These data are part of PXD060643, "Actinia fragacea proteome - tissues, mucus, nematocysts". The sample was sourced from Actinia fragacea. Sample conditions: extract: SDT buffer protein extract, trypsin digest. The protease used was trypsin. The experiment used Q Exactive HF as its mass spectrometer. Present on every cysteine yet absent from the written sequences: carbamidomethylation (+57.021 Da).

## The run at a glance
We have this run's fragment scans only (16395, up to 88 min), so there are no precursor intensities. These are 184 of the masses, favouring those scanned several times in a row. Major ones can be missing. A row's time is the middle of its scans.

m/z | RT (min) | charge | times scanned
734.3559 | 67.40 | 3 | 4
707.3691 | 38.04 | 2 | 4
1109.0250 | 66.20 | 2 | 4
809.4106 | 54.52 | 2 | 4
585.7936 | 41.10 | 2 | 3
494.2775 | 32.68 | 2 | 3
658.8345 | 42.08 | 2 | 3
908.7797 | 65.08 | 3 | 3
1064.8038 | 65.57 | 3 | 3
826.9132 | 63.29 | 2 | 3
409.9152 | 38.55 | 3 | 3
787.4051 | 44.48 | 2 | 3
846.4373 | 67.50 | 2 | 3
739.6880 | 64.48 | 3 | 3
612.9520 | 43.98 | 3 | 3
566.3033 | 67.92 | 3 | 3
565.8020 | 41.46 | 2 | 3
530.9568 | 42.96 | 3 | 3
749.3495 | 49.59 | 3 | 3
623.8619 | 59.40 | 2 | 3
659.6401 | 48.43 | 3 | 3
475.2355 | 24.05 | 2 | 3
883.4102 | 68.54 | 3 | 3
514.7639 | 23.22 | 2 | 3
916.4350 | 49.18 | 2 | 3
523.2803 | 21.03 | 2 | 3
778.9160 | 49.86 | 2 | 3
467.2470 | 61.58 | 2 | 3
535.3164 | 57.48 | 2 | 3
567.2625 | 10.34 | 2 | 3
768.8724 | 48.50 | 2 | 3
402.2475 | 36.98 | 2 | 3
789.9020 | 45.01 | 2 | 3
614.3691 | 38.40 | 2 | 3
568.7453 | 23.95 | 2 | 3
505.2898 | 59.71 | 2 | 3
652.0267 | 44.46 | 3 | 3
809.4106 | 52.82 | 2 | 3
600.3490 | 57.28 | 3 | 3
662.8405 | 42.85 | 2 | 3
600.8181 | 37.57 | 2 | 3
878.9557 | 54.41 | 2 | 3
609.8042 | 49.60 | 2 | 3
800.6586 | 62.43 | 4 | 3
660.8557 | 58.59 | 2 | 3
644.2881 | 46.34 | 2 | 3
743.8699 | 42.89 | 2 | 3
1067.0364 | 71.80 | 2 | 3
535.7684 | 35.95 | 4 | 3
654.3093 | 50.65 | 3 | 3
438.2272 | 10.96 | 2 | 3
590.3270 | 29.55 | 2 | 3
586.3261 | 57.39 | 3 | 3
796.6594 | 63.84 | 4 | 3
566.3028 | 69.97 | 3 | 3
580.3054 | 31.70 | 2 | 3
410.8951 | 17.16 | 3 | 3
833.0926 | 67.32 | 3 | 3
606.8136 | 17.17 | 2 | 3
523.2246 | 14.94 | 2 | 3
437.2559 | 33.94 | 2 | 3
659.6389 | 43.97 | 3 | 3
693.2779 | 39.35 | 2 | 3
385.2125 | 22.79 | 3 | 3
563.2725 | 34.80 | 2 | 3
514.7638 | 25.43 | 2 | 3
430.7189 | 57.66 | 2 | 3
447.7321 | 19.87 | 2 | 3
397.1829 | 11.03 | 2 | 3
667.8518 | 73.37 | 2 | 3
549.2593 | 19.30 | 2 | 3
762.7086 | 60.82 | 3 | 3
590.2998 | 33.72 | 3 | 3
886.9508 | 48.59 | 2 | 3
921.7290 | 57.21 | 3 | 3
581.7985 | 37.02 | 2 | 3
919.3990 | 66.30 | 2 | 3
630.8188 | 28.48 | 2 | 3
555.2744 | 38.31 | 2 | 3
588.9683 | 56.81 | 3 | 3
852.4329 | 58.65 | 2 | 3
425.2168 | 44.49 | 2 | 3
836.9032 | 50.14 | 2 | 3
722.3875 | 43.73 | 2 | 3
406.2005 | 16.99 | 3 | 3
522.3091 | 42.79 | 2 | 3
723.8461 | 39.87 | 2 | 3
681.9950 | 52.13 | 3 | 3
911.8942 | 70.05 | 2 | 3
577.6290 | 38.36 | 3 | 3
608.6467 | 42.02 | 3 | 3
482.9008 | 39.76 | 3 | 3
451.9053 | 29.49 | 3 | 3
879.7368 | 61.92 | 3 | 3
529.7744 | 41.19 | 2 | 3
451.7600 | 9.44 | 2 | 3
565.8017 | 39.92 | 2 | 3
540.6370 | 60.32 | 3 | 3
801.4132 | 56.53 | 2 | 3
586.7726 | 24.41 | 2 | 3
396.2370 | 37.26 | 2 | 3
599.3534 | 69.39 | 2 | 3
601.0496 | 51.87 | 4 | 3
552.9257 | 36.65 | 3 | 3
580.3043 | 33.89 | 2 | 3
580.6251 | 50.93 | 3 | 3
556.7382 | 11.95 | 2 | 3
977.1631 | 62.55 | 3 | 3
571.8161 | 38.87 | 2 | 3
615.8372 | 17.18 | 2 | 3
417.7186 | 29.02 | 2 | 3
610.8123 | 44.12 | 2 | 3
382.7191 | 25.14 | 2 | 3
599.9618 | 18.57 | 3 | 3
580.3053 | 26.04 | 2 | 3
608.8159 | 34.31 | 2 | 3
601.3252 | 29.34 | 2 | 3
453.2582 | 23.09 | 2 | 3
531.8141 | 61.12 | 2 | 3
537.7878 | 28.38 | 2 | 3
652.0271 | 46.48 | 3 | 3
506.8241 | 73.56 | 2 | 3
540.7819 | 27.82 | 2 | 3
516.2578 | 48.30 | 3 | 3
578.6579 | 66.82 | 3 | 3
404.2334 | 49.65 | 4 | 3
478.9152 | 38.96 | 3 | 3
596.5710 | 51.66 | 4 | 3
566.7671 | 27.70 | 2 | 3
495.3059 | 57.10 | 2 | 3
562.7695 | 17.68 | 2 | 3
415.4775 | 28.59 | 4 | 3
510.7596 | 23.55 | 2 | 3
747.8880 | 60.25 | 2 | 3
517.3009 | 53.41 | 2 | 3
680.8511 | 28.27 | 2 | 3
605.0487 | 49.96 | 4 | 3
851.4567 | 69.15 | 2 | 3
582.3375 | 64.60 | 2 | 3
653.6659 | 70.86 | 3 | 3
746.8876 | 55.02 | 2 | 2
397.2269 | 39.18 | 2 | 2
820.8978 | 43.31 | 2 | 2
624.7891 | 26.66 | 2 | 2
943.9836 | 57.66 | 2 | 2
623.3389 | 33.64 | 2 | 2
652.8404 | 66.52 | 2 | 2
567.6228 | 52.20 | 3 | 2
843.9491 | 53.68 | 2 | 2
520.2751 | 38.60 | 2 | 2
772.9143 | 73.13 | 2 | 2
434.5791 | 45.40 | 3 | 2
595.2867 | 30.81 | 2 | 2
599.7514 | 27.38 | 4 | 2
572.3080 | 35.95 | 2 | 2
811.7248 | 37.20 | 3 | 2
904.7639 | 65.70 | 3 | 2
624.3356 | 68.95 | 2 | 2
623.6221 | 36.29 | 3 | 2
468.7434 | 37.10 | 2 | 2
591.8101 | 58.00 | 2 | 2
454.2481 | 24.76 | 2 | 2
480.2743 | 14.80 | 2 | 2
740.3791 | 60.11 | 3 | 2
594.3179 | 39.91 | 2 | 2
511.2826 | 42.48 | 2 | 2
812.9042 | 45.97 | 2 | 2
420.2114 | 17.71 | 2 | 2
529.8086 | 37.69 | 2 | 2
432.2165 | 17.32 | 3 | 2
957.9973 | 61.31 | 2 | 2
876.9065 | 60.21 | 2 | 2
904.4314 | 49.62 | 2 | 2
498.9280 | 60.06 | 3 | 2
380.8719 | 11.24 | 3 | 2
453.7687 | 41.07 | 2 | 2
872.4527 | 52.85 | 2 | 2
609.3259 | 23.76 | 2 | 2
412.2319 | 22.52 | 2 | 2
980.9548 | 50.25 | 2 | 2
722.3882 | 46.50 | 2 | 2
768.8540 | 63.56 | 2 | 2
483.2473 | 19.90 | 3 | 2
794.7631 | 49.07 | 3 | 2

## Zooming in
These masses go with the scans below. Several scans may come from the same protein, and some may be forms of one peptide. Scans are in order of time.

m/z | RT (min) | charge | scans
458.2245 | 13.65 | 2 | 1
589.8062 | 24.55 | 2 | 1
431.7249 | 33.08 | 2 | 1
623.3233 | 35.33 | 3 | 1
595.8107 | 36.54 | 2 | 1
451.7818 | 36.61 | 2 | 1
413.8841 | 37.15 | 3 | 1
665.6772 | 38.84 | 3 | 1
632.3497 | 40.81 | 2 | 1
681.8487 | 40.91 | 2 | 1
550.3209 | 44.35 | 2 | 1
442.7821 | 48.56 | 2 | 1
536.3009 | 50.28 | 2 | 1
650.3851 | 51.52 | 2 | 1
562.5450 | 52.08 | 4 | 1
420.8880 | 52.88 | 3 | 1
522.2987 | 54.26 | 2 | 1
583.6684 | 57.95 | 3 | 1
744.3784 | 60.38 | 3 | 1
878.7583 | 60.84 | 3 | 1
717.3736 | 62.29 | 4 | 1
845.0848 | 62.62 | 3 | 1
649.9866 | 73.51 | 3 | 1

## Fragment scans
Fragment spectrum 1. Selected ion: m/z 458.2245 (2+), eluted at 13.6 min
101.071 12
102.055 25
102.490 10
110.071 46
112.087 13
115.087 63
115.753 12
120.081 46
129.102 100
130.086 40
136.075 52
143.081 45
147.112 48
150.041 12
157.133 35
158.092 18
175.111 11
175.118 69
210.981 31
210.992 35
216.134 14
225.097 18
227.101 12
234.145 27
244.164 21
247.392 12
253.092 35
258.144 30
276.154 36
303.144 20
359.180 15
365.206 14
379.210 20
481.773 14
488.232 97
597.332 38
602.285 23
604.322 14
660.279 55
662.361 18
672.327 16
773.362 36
Call: AALGDPDEK (prob. 0.90)
Source protein: Nesprin-1-like (LOC116308019, A0A6P8J3K3, Actinia tenebrosa)
Fragment annotation: 129.102 y1-H2O; 488.232 y4; 115.087 a2; 660.279 y6; 147.112 y1; 143.081 b2; 130.086 y1-NH3; 276.154 y2; 773.362 y7; 258.144 y2-H2O; 102.055 imm(E)

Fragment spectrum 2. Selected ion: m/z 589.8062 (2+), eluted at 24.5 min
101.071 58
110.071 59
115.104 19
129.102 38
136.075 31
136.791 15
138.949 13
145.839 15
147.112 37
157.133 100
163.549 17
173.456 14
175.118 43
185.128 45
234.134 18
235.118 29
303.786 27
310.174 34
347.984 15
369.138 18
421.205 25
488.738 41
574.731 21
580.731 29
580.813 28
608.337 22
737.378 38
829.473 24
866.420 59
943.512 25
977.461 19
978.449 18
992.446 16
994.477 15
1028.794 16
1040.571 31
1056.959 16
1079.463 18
Call: ALQEEAVQYK (prob. 0.99)
Source protein: Nesprin-1-like (LOC116308019, A0A6P8J3K3, Actinia tenebrosa)
Fragment annotation: 157.133 a2; 866.420 y7; 101.071 imm(Q); 185.128 b2; 488.738 y8-H2O^2+; 737.378 y6; 129.102 y1-H2O; 147.112 y1; 310.174 y2; 136.075 imm(Y); 421.205 y3-NH3; 608.337 y5; 977.461 y8-NH3; 994.477 y8

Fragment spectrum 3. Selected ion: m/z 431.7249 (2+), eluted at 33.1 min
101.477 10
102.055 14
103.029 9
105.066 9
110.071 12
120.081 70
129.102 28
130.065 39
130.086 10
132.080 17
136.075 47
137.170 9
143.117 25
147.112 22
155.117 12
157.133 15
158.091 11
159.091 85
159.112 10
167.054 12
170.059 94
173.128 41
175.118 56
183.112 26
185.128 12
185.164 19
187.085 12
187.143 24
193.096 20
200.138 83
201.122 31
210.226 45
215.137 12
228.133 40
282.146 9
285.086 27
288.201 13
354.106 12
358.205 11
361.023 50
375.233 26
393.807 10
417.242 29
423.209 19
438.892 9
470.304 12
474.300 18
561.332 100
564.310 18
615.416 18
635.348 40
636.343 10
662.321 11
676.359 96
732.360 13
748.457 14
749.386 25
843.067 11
Call: WDSVSLR (prob. 0.99)
Source protein: Nesprin-1-like (LOC116308019, A0A6P8J3K3, Actinia tenebrosa)
Fragment annotation: 561.332 y5; 676.359 y6; 159.091 imm(W); 175.118 y1; 375.233 y3; 423.209 p-NH3^2+; 474.300 y4; 288.201 y2; 358.205 y3-NH3; 158.091 y1-NH3

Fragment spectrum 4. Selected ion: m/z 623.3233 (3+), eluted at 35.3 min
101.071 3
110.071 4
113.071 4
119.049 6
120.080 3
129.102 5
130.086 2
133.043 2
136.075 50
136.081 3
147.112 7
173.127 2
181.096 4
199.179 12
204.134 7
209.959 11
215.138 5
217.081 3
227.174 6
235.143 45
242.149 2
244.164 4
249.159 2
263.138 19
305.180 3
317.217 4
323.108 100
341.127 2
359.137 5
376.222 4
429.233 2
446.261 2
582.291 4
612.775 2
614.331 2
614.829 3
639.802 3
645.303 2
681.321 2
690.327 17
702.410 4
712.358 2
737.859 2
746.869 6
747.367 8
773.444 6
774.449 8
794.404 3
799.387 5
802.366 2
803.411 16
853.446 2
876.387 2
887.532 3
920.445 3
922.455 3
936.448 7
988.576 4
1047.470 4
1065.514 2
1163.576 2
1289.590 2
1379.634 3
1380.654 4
Call: YVLITDVQHSHEELGK (prob. 0.99)
Source protein: Nesprin-1-like (LOC116308019, A0A6P8J3K3, Actinia tenebrosa)
Fragment annotation: 136.075 imm(Y); 235.143 a2; 263.138 b2; 690.327 y12^2+; 803.411 y14^2+; 199.179 internal LI-CO; 747.367 y13^2+ isotope; 147.112 y1; 936.448 y8; 204.134 y2; 227.174 internal LI; 746.869 y13^2+; 129.102 y1-H2O; 799.387 y7; 215.138 internal IT; 317.217 y3; 376.222 b3; 1047.470 y9-NH3; 582.291 y10^2+; 110.071 imm(H); 639.802 y11^2+; 794.404 y14-H2O^2+; 101.071 imm(Q); 217.081 internal TD; 681.321 y12-H2O^2+; 1163.576 y10; 130.086 y1-NH3; 429.233 y4-NH3; 446.261 y4; 712.358 y6; 737.859 y13-H2O^2+

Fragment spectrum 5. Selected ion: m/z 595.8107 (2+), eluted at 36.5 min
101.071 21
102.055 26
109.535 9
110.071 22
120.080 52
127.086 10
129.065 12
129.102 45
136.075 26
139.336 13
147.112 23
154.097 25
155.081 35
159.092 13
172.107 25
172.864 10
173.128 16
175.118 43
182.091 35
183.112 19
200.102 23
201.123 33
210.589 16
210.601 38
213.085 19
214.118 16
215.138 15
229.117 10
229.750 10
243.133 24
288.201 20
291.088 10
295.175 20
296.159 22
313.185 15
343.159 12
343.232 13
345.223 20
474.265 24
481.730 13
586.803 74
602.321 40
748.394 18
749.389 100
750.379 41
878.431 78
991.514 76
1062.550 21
Call: QALEFQEAVR (prob. 0.99)
Source protein: Nesprin-1-like (LOC116308019, A0A6P8J3K3, Actinia tenebrosa)
Fragment annotation: 749.389 y6; 878.431 y7; 991.514 y8; 586.803 p-H2O^2+; 120.080 imm(F); 175.118 y1; 602.321 y5; 182.091 b2-H2O; 102.055 imm(E); 172.107 a2; 243.133 internal LE; 474.265 y4; 200.102 b2; 296.159 b3-NH3; 101.071 a1; 1062.550 y9; 295.175 b3-H2O; 345.223 y3; 313.185 b3; 215.138 internal LE-CO

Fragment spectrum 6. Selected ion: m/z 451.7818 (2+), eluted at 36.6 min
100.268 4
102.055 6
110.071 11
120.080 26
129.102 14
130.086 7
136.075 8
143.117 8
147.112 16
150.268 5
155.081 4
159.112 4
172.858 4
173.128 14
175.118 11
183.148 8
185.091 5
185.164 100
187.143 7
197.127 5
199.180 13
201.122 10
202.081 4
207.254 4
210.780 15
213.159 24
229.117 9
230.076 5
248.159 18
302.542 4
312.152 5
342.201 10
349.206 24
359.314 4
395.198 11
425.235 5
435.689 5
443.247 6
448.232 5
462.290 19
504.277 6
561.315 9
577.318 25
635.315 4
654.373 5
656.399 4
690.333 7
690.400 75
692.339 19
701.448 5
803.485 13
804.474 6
Call: VIIDITTK (prob. 0.99)
Source protein: Nesprin-1-like (LOC116308019, A0A6P8J3K3, Actinia tenebrosa)
Fragment annotation: 185.164 a2; 690.400 y6; 577.318 y5; 349.206 y3; 213.159 b2; 462.290 y4; 248.159 y2; 147.112 y1; 129.102 y1-H2O; 803.485 y7; 201.122 internal ID-CO; 342.201 internal IID; 229.117 internal ID; 130.086 y1-NH3; 443.247 internal IDIT

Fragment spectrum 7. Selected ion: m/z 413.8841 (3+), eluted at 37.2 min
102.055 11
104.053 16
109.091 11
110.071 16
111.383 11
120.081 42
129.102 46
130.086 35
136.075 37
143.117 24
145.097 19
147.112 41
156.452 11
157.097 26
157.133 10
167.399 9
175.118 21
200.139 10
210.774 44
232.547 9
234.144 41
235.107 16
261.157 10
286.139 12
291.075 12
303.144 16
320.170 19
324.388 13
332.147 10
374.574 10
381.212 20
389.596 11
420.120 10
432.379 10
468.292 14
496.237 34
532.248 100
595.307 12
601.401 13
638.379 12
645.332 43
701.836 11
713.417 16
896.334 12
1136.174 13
Call: YRPDLVDFSK (prob. 0.99)
Source protein: Nesprin-1-like (LOC116308019, A0A6P8J3K3, Actinia tenebrosa)
Fragment annotation: 532.248 b4; 129.102 y1-H2O; 645.332 b5; 120.081 imm(F); 147.112 y1; 234.144 y2; 136.075 imm(Y); 130.086 y1-NH3; 496.237 y4; 381.212 y3; 320.170 b2; 235.107 internal FS; 303.144 b2-NH3; 595.307 y5

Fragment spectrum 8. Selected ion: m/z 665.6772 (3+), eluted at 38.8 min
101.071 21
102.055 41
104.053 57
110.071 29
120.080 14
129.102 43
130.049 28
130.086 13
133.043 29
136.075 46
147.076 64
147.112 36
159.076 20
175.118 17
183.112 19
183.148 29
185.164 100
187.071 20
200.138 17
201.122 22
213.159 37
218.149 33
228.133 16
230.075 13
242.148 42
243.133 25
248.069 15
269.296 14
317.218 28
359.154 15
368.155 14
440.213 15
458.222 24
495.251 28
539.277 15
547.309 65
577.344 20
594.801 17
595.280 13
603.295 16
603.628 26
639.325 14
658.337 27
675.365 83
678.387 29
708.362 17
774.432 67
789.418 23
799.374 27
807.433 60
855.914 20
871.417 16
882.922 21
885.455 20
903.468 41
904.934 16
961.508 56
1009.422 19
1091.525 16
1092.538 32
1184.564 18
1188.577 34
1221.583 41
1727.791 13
Call: VINIHTEPGMEVQTEVAK (prob. 0.99)
Source protein: Nesprin-1-like (LOC116308019, A0A6P8J3K3, Actinia tenebrosa)
Fragment annotation: 185.164 a2; 675.365 y6; 774.432 y7; 547.309 y5; 807.433 b7; 104.053 imm(M); 961.508 b9; 129.102 y1-H2O; 1221.583 b11; 903.468 y8; 102.055 imm(E); 213.159 b2; 147.112 y1; 1188.577 y11; 218.149 y2; 1092.538 b10; 110.071 imm(H); 678.387 b6; 317.218 y3; 658.337 y6-NH3; 458.222 internal EVQT; 789.418 b7-H2O; 201.122 y2-NH3; 882.922 y16-H2O^2+; 101.071 imm(Q); 577.344 b5; 885.455 y8-H2O; 594.801 y11^2+; 200.138 y2-H2O; 228.133 internal IN; 1091.525 y10; 359.154 internal QTE; 368.155 internal HTE; 130.086 y1-NH3

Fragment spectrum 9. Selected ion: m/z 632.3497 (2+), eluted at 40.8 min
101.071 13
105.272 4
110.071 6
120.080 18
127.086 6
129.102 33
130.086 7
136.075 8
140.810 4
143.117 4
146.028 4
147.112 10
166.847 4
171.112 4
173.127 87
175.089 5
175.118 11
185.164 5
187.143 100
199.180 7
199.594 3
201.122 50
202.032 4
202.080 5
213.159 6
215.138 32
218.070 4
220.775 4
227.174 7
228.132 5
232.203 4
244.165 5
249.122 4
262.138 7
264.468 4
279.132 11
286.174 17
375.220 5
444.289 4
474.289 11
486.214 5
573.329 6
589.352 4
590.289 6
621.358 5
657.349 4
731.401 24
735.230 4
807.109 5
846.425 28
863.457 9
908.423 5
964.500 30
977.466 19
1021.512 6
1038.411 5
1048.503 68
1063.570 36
Call: TVVTNQFVLDK (prob. 0.99)
Source protein: Nesprin-1-like (LOC116308019, A0A6P8J3K3, Actinia tenebrosa)
Fragment annotation: 173.127 a2; 201.122 b2; 1063.570 y9; 129.102 y1-H2O; 964.500 y8; 846.425 y7-NH3; 731.401 y6-H2O; 120.080 imm(F); 101.071 imm(Q); 474.289 y4; 147.112 y1; 863.457 y7; 130.086 y1-NH3; 262.138 y2; 213.159 internal VL; 185.164 internal VL-CO; 375.220 y3; 621.358 y5

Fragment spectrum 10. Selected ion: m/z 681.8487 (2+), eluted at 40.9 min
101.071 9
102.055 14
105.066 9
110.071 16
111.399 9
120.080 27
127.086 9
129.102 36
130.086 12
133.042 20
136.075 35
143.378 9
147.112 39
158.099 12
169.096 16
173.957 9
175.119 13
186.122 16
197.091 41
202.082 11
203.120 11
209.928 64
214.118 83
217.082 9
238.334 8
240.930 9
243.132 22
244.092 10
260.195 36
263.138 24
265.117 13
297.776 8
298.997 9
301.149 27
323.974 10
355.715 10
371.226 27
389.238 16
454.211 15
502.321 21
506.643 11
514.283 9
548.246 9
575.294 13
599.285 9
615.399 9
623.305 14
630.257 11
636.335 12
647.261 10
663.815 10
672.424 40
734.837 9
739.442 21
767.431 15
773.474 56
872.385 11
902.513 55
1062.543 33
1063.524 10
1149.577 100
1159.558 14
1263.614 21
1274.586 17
Call: VNSCETGLIELK (prob. 0.99)
Source protein: Nesprin-1-like (LOC116308019, A0A6P8J3K3, Actinia tenebrosa)
Fragment annotation: 1149.577 y10; 214.118 b2; 773.474 y7; 902.513 y8; 197.091 b2-NH3; 672.424 y6; 147.112 y1; 260.195 y2; 129.102 y1-H2O; 1062.543 y9; 301.149 b3; 371.226 y3-H2O; 243.132 internal IE; 502.321 y4; 1263.614 y11; 133.042 imm(C(cam)); 186.122 a2; 389.238 y3; 623.305 y11-H2O^2+; 102.055 imm(E); 575.294 y10^2+; 130.086 y1-NH3; 202.082 internal NS; 615.399 y5

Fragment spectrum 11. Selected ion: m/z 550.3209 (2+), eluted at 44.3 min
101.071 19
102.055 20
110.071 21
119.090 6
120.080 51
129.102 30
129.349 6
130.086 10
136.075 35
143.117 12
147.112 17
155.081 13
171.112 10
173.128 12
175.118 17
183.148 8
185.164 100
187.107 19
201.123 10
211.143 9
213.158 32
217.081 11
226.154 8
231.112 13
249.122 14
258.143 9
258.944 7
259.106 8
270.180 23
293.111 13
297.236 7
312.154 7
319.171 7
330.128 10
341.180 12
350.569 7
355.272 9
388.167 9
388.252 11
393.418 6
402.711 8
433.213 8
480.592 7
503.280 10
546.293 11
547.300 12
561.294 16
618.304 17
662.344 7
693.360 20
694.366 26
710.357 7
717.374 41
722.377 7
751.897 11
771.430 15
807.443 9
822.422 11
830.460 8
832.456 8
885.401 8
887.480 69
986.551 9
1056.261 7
Call: LVGIVDDLQK (prob. 0.99)
Source protein: Nesprin-1-like (LOC116308019, A0A6P8J3K3, Actinia tenebrosa)
Fragment annotation: 185.164 a2; 887.480 y8; 717.374 y6; 213.158 b2; 129.102 y1-H2O; 270.180 b3; 101.071 imm(Q); 147.112 y1; 618.304 y5; 388.252 y3; 130.086 y1-NH3; 330.128 internal VDD; 503.280 y4; 258.143 y2-NH3; 986.551 y9; 830.460 y7

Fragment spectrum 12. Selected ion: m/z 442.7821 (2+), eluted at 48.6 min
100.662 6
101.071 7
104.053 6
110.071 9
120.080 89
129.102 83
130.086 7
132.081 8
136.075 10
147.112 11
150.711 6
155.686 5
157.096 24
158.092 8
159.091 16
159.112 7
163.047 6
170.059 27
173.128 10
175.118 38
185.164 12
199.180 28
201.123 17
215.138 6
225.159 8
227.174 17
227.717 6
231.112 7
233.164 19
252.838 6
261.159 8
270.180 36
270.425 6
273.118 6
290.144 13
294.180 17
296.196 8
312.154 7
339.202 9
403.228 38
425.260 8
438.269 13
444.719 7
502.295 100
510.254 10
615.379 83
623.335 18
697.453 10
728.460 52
Call: GVLLVLDR (prob. 0.99)
Source protein: Nesprin-1-like (LOC116308019, A0A6P8J3K3, Actinia tenebrosa)
Fragment annotation: 502.295 y4; 615.379 y5; 129.102 a2; 728.460 y6; 403.228 y3; 175.118 y1; 270.180 b3; 199.180 internal LL-CO; 157.096 b2; 227.174 internal LL; 290.144 y2; 158.092 y1-NH3; 273.118 y2-NH3

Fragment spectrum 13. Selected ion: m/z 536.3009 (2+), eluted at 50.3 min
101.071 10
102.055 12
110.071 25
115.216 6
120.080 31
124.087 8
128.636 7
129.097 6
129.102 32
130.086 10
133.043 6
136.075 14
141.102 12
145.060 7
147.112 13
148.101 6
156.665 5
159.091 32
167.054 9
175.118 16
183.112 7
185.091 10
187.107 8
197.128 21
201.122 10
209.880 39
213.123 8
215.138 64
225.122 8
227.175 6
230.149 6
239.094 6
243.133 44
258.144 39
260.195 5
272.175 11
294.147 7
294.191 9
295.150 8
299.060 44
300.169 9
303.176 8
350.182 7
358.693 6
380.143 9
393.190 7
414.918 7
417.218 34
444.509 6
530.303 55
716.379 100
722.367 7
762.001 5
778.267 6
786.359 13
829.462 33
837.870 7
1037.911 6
Call: ELIWLNQR (prob. 0.99)
Source protein: Nesprin-1-like (LOC116308019, A0A6P8J3K3, Actinia tenebrosa)
Fragment annotation: 716.379 y5; 215.138 a2; 530.303 y4; 243.133 b2; 417.218 y3; 829.462 y6; 159.091 imm(W); 175.118 y1; 102.055 a1; 272.175 internal IW-CO; 101.071 imm(Q); 300.169 internal IW; 225.122 b2-H2O; 303.176 y2; 350.182 y5-NH3^2+; 358.693 y5^2+; 227.175 internal LI

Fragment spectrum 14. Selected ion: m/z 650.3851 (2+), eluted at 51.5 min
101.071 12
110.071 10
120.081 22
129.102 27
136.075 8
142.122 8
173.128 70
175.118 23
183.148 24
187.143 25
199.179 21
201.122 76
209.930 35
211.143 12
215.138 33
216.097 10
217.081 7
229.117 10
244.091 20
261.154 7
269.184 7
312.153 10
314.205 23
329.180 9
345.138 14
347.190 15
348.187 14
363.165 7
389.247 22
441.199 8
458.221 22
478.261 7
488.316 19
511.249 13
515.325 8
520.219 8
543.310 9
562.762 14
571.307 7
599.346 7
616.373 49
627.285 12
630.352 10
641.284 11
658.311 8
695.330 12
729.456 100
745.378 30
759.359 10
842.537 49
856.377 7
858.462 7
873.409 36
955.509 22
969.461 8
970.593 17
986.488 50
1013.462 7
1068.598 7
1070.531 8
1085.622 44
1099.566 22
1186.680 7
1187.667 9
Call: LTDQIIQVTIR (prob. 0.99)
Source protein: Nesprin-1-like (LOC116308019, A0A6P8J3K3, Actinia tenebrosa)
Fragment annotation: 729.456 y6; 842.537 y7; 616.373 y5; 1085.622 y9; 215.138 b2; 187.143 a2; 175.118 y1; 314.205 internal VTI; 389.247 y3; 458.221 b4; 488.316 y4; 970.593 y8; 345.138 internal TDQ; 101.071 imm(Q); 312.153 b3-H2O; 329.180 internal QVT; 543.310 y9^2+; 441.199 b4-NH3; 599.346 y5-NH3; 571.307 b5; 1068.598 y9-NH3; 1186.680 y10

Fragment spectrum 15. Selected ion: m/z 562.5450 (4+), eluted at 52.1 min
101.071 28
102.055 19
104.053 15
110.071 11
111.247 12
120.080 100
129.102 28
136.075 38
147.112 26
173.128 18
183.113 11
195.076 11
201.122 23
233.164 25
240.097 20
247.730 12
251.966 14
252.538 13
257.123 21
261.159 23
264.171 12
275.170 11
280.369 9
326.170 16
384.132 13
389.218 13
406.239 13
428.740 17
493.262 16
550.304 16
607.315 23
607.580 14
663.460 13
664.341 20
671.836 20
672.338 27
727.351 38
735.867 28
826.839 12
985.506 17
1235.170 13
Call: FLQQFLQEDIEGHRPVYK (prob. 0.99)
Source protein: Nesprin-1-like (LOC116308019, A0A6P8J3K3, Actinia tenebrosa)
Fragment annotation: 120.080 imm(F); 727.351 y12-NH3^2+; 136.075 imm(Y); 129.102 y1-H2O; 735.867 y12^2+; 101.071 imm(Q); 672.338 y11^2+ isotope; 147.112 y1; 233.164 a2; 261.159 b2; 607.315 y10^2+; 257.123 internal QQ; 671.836 y11^2+; 664.341 b5; 102.055 imm(E); 985.506 y8; 428.740 y7^2+; 493.262 y8^2+; 389.218 b3; 110.071 imm(H)

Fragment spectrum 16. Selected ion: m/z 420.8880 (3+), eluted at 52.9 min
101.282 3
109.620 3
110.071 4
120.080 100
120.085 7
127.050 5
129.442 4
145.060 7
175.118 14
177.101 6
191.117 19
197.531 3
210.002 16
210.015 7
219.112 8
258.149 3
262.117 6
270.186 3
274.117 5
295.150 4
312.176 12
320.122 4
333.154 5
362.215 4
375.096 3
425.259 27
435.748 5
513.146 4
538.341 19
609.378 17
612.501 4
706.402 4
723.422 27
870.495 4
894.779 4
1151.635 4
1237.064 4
Call: DGFAFNAIIHR (prob. 0.99)
Source protein: Nesprin-1-like (LOC116308019, A0A6P8J3K3, Actinia tenebrosa)
Fragment annotation: 120.080 imm(F); 425.259 y3; 723.422 y6; 538.341 y4; 191.117 internal FA-CO; 609.378 y5; 175.118 y1; 312.176 y2; 219.112 internal FA; 145.060 a2; 262.117 internal FN; 435.748 y7^2+; 333.154 internal AFN; 870.495 y7; 362.215 y6^2+; 320.122 b3; 110.071 imm(H); 706.402 y6-NH3; 295.150 y2-NH3

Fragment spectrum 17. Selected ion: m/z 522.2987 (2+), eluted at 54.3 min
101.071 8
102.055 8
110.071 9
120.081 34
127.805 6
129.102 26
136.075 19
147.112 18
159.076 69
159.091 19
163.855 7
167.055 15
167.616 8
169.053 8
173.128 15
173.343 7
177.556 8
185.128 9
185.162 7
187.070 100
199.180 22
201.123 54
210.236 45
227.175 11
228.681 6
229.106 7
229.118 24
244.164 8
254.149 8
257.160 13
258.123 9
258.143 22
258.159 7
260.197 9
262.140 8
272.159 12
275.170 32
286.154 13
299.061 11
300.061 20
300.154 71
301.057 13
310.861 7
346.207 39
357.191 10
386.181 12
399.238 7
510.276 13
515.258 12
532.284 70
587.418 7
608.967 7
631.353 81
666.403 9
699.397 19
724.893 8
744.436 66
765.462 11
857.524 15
Call: DALLVWAQK (prob. 0.99)
Source protein: Nesprin-1-like (LOC116308019, A0A6P8J3K3, Actinia tenebrosa)
Fragment annotation: 187.070 b2; 631.353 y5; 300.154 b3; 532.284 y4; 159.076 a2; 744.436 y6; 346.207 y3; 275.170 y2; 129.102 y1-H2O; 199.180 internal LL-CO; 258.143 y2-NH3; 159.091 imm(W); 147.112 y1; 857.524 y7; 286.154 internal VW; 257.160 y2-H2O; 515.258 y4-NH3; 272.159 a3; 386.181 internal WAQ; 227.175 internal LL; 357.191 internal VWA; 258.123 internal WA; 185.128 internal AL; 101.071 imm(Q); 258.159 internal VW-CO; 399.238 internal LVW

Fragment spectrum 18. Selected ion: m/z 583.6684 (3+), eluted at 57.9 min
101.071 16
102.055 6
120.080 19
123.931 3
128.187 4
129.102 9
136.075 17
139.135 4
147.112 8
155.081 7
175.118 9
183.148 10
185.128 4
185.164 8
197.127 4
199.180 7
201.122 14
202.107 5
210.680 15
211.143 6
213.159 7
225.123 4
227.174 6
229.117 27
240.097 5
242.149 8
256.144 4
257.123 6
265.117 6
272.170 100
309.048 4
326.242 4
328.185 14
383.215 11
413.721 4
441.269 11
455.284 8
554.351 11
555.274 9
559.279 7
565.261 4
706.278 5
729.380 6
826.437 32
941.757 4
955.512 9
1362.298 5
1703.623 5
Call: VEVILIQQPGLTADPR (prob. 0.99)
Source protein: Nesprin-1-like (LOC116308019, A0A6P8J3K3, Actinia tenebrosa)
Fragment annotation: 272.170 y2; 826.437 y8; 229.117 b2; 101.071 imm(Q); 201.122 a2; 328.185 b3; 554.351 b5; 441.269 b4; 175.118 y1; 555.274 internal PGLTAD; 242.149 internal IQ; 185.164 internal VI-CO; 455.284 internal EVIL; 213.159 internal VI; 559.279 y5; 199.180 internal IL-CO; 155.081 internal PG; 257.123 internal QQ; 227.174 internal IL; 102.055 imm(E); 729.380 y7; 413.721 y8^2+; 326.242 internal VIL

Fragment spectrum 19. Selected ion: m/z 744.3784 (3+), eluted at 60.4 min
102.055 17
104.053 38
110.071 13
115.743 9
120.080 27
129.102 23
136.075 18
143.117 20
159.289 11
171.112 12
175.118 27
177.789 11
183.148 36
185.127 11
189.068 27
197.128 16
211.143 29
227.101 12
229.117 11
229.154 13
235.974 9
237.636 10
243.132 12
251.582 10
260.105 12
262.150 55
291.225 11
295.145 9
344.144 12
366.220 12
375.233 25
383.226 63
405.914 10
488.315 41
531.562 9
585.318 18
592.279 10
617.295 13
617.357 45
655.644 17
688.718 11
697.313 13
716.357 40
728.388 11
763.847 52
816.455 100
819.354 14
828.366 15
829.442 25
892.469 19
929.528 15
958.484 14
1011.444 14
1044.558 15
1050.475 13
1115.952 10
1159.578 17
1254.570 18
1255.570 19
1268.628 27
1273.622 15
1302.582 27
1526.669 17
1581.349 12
Call: MLKEDVIENDDLAQELISR (prob. 0.99)
Source protein: Nesprin-1-like (LOC116308019, A0A6P8J3K3, Actinia tenebrosa)
Fragment annotation: 816.455 y7; 262.150 y2; 617.357 y5; 488.315 y4; 716.357 b6; 104.053 imm(M); 1302.582 b11; 175.118 y1; 829.442 b7; 375.233 y3; 102.055 imm(E); 1159.578 y10; 929.528 y8; 1044.558 y9; 1273.622 y11; 958.484 b8; 617.295 b5; 344.144 internal EDV; 728.388 y6-NH3

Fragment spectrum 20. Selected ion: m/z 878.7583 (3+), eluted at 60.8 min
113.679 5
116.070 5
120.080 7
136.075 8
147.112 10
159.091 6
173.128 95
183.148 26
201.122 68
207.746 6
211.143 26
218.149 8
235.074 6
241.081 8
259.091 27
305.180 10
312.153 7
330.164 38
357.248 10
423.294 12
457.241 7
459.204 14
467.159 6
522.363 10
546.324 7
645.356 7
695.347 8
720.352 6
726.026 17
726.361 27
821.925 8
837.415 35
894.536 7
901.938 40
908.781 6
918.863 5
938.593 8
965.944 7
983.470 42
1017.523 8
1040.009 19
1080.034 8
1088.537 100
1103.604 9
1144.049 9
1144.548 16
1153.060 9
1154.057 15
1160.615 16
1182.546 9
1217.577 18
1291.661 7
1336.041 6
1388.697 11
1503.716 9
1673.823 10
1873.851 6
Call: SLEEPLYEGIDLEEGREELQSAK (prob. 0.90)
Source protein: Nesprin-1-like (LOC116308019, A0A6P8J3K3, Actinia tenebrosa)
Fragment annotation: 1088.537 y19^2+; 173.128 a2; 201.122 b2; 983.470 y17^2+; 901.938 y16^2+; 330.164 b3; 837.415 y15^2+; 259.091 internal EE; 183.148 internal PL-CO; 211.143 internal PL; 1040.009 y18^2+; 1217.577 y21^2+; 1144.548 y20-NH3^2+; 459.204 b4; 1388.697 y12; 305.180 y3; 1673.823 y15; 147.112 y1; 1144.049 y20-H2O^2+; 1503.716 y13; 1153.060 y20^2+; 241.081 internal EE-H2O; 1080.034 y19-NH3^2+; 218.149 y2; 136.075 imm(Y); 1017.523 y9; 546.324 y5; 312.153 b3-H2O

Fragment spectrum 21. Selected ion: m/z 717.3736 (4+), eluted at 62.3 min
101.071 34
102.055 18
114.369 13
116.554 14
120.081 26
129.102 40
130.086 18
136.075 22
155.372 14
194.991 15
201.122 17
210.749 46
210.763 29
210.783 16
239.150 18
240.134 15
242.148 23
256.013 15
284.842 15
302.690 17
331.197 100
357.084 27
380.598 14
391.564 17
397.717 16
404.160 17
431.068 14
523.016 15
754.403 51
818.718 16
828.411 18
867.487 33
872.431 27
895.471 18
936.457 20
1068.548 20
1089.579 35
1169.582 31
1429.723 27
Call: KQPLESALQQGEQFLTSSGQQLHPSK (prob. 0.90)
Source protein: Nesprin-1-like (LOC116308019, A0A6P8J3K3, Actinia tenebrosa)
Fragment annotation: 331.197 y3; 754.403 b7; 129.102 y1-H2O; 101.071 imm(Q); 867.487 b8; 1169.582 y11; 1429.723 y13; 872.431 y16^2+; 120.081 imm(F); 242.148 internal LQ; 936.457 y17^2+; 130.086 y1-NH3; 239.150 b2-H2O; 102.055 imm(E); 240.134 b2-NH3

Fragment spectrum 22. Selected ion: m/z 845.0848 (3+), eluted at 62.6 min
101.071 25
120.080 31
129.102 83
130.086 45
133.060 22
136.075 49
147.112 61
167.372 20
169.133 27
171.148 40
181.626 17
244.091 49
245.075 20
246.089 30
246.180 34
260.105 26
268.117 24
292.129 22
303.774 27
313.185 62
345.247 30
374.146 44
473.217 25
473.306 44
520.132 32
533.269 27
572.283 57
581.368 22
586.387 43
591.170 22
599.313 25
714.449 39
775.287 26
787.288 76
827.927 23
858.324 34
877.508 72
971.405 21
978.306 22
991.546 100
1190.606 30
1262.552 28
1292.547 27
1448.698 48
Call: VVNMQPVACDEDALNYQLQVVK (prob. 0.90)
Source protein: Nesprin-1-like (LOC116308019, A0A6P8J3K3, Actinia tenebrosa)
Fragment annotation: 991.546 y8; 129.102 y1-H2O; 877.508 y7; 313.185 b3; 147.112 y1; 572.283 b5; 136.075 imm(Y); 130.086 y1-NH3; 473.306 y4; 374.146 internal NMQ; 586.387 y5; 171.148 a2; 714.449 y6; 246.180 y2; 520.132 internal CDED; 345.247 y3; 246.089 internal NM; 533.269 internal YQLQ; 260.105 internal MQ; 473.217 internal VNMQ; 101.071 imm(Q); 292.129 internal YQ; 245.075 internal DE

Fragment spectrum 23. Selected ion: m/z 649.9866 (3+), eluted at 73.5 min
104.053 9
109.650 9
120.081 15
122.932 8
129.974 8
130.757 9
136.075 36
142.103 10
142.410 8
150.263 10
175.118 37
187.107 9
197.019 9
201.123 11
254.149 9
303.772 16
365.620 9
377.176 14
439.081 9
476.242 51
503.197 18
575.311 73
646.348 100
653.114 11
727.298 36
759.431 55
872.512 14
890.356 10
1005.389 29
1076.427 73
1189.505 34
Call: HPYEEAYDALLAVVSDR (prob. 0.99)
Source protein: Nesprin-1-like (LOC116308019, A0A6P8J3K3, Actinia tenebrosa)
Fragment annotation: 646.348 y6; 575.311 y5; 1076.427 b9; 759.431 y7; 476.242 y4; 175.118 y1; 136.075 imm(Y); 727.298 b6; 1189.505 b10; 1005.389 b8; 503.197 b8^2+; 872.512 y8; 377.176 y3; 890.356 b7; 187.107 internal VS

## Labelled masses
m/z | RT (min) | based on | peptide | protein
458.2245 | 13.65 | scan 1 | AALGDPDEK | Nesprin-1-like (A0A6P8J3K3)
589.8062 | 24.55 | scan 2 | ALQEEAVQYK | Nesprin-1-like (A0A6P8J3K3)
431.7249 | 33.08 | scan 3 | WDSVSLR | Nesprin-1-like (A0A6P8J3K3)
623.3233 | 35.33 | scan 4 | YVLITDVQHSHEELGK | Nesprin-1-like (A0A6P8J3K3)
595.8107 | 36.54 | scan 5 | QALEFQEAVR | Nesprin-1-like (A0A6P8J3K3)
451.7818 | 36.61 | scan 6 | VIIDITTK | Nesprin-1-like (A0A6P8J3K3)
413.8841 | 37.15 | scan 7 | YRPDLVDFSK | Nesprin-1-like (A0A6P8J3K3)
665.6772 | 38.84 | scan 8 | VINIHTEPGMEVQTEVAK | Nesprin-1-like (A0A6P8J3K3)
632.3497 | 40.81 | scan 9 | TVVTNQFVLDK | Nesprin-1-like (A0A6P8J3K3)
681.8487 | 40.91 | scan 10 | VNSCETGLIELK | Nesprin-1-like (A0A6P8J3K3)
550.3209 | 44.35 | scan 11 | LVGIVDDLQK | Nesprin-1-like (A0A6P8J3K3)
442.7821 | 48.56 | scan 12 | GVLLVLDR | Nesprin-1-like (A0A6P8J3K3)
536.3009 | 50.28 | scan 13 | ELIWLNQR | Nesprin-1-like (A0A6P8J3K3)
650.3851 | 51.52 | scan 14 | LTDQIIQVTIR | Nesprin-1-like (A0A6P8J3K3)
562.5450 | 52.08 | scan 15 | FLQQFLQEDIEGHRPVYK | Nesprin-1-like (A0A6P8J3K3)
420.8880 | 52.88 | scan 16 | DGFAFNAIIHR | Nesprin-1-like (A0A6P8J3K3)
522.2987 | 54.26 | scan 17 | DALLVWAQK | Nesprin-1-like (A0A6P8J3K3)
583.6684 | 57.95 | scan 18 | VEVILIQQPGLTADPR | Nesprin-1-like (A0A6P8J3K3)
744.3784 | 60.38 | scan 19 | MLKEDVIENDDLAQELISR | Nesprin-1-like (A0A6P8J3K3)
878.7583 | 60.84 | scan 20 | SLEEPLYEGIDLEEGREELQSAK | Nesprin-1-like (A0A6P8J3K3)
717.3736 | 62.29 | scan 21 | KQPLESALQQGEQFLTSSGQQLHPSK | Nesprin-1-like (A0A6P8J3K3)
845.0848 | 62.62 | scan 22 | VVNMQPVACDEDALNYQLQVVK | Nesprin-1-like (A0A6P8J3K3)
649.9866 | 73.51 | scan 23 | HPYEEAYDALLAVVSDR | Nesprin-1-like (A0A6P8J3K3)

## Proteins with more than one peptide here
- Scans 1, 2, 3, 4, 5, 6, 7, 8, 9, 10, 11, 12, 13, 14, 15, 16, 17, 18, 19, 20, 21, 22 and 23: 23 peptides of Nesprin-1-like (LOC116308019, A0A6P8J3K3, Actinia tenebrosa). These scans cover residues 160-168, 187-207, 290-300, 729-736, 1198-1213, 1490-1515, 1641-1649, 2036-2045, 2057-2064, 2532-2542, 4042-4051, 4325-4332, 5063-5084, 5350-5366, 5966-5983, 6060-6082, 6230-6241, 6319-6336, 6365-6374, 6721-6736, 7395-7413 and 7549-7555 of its 13081 residues.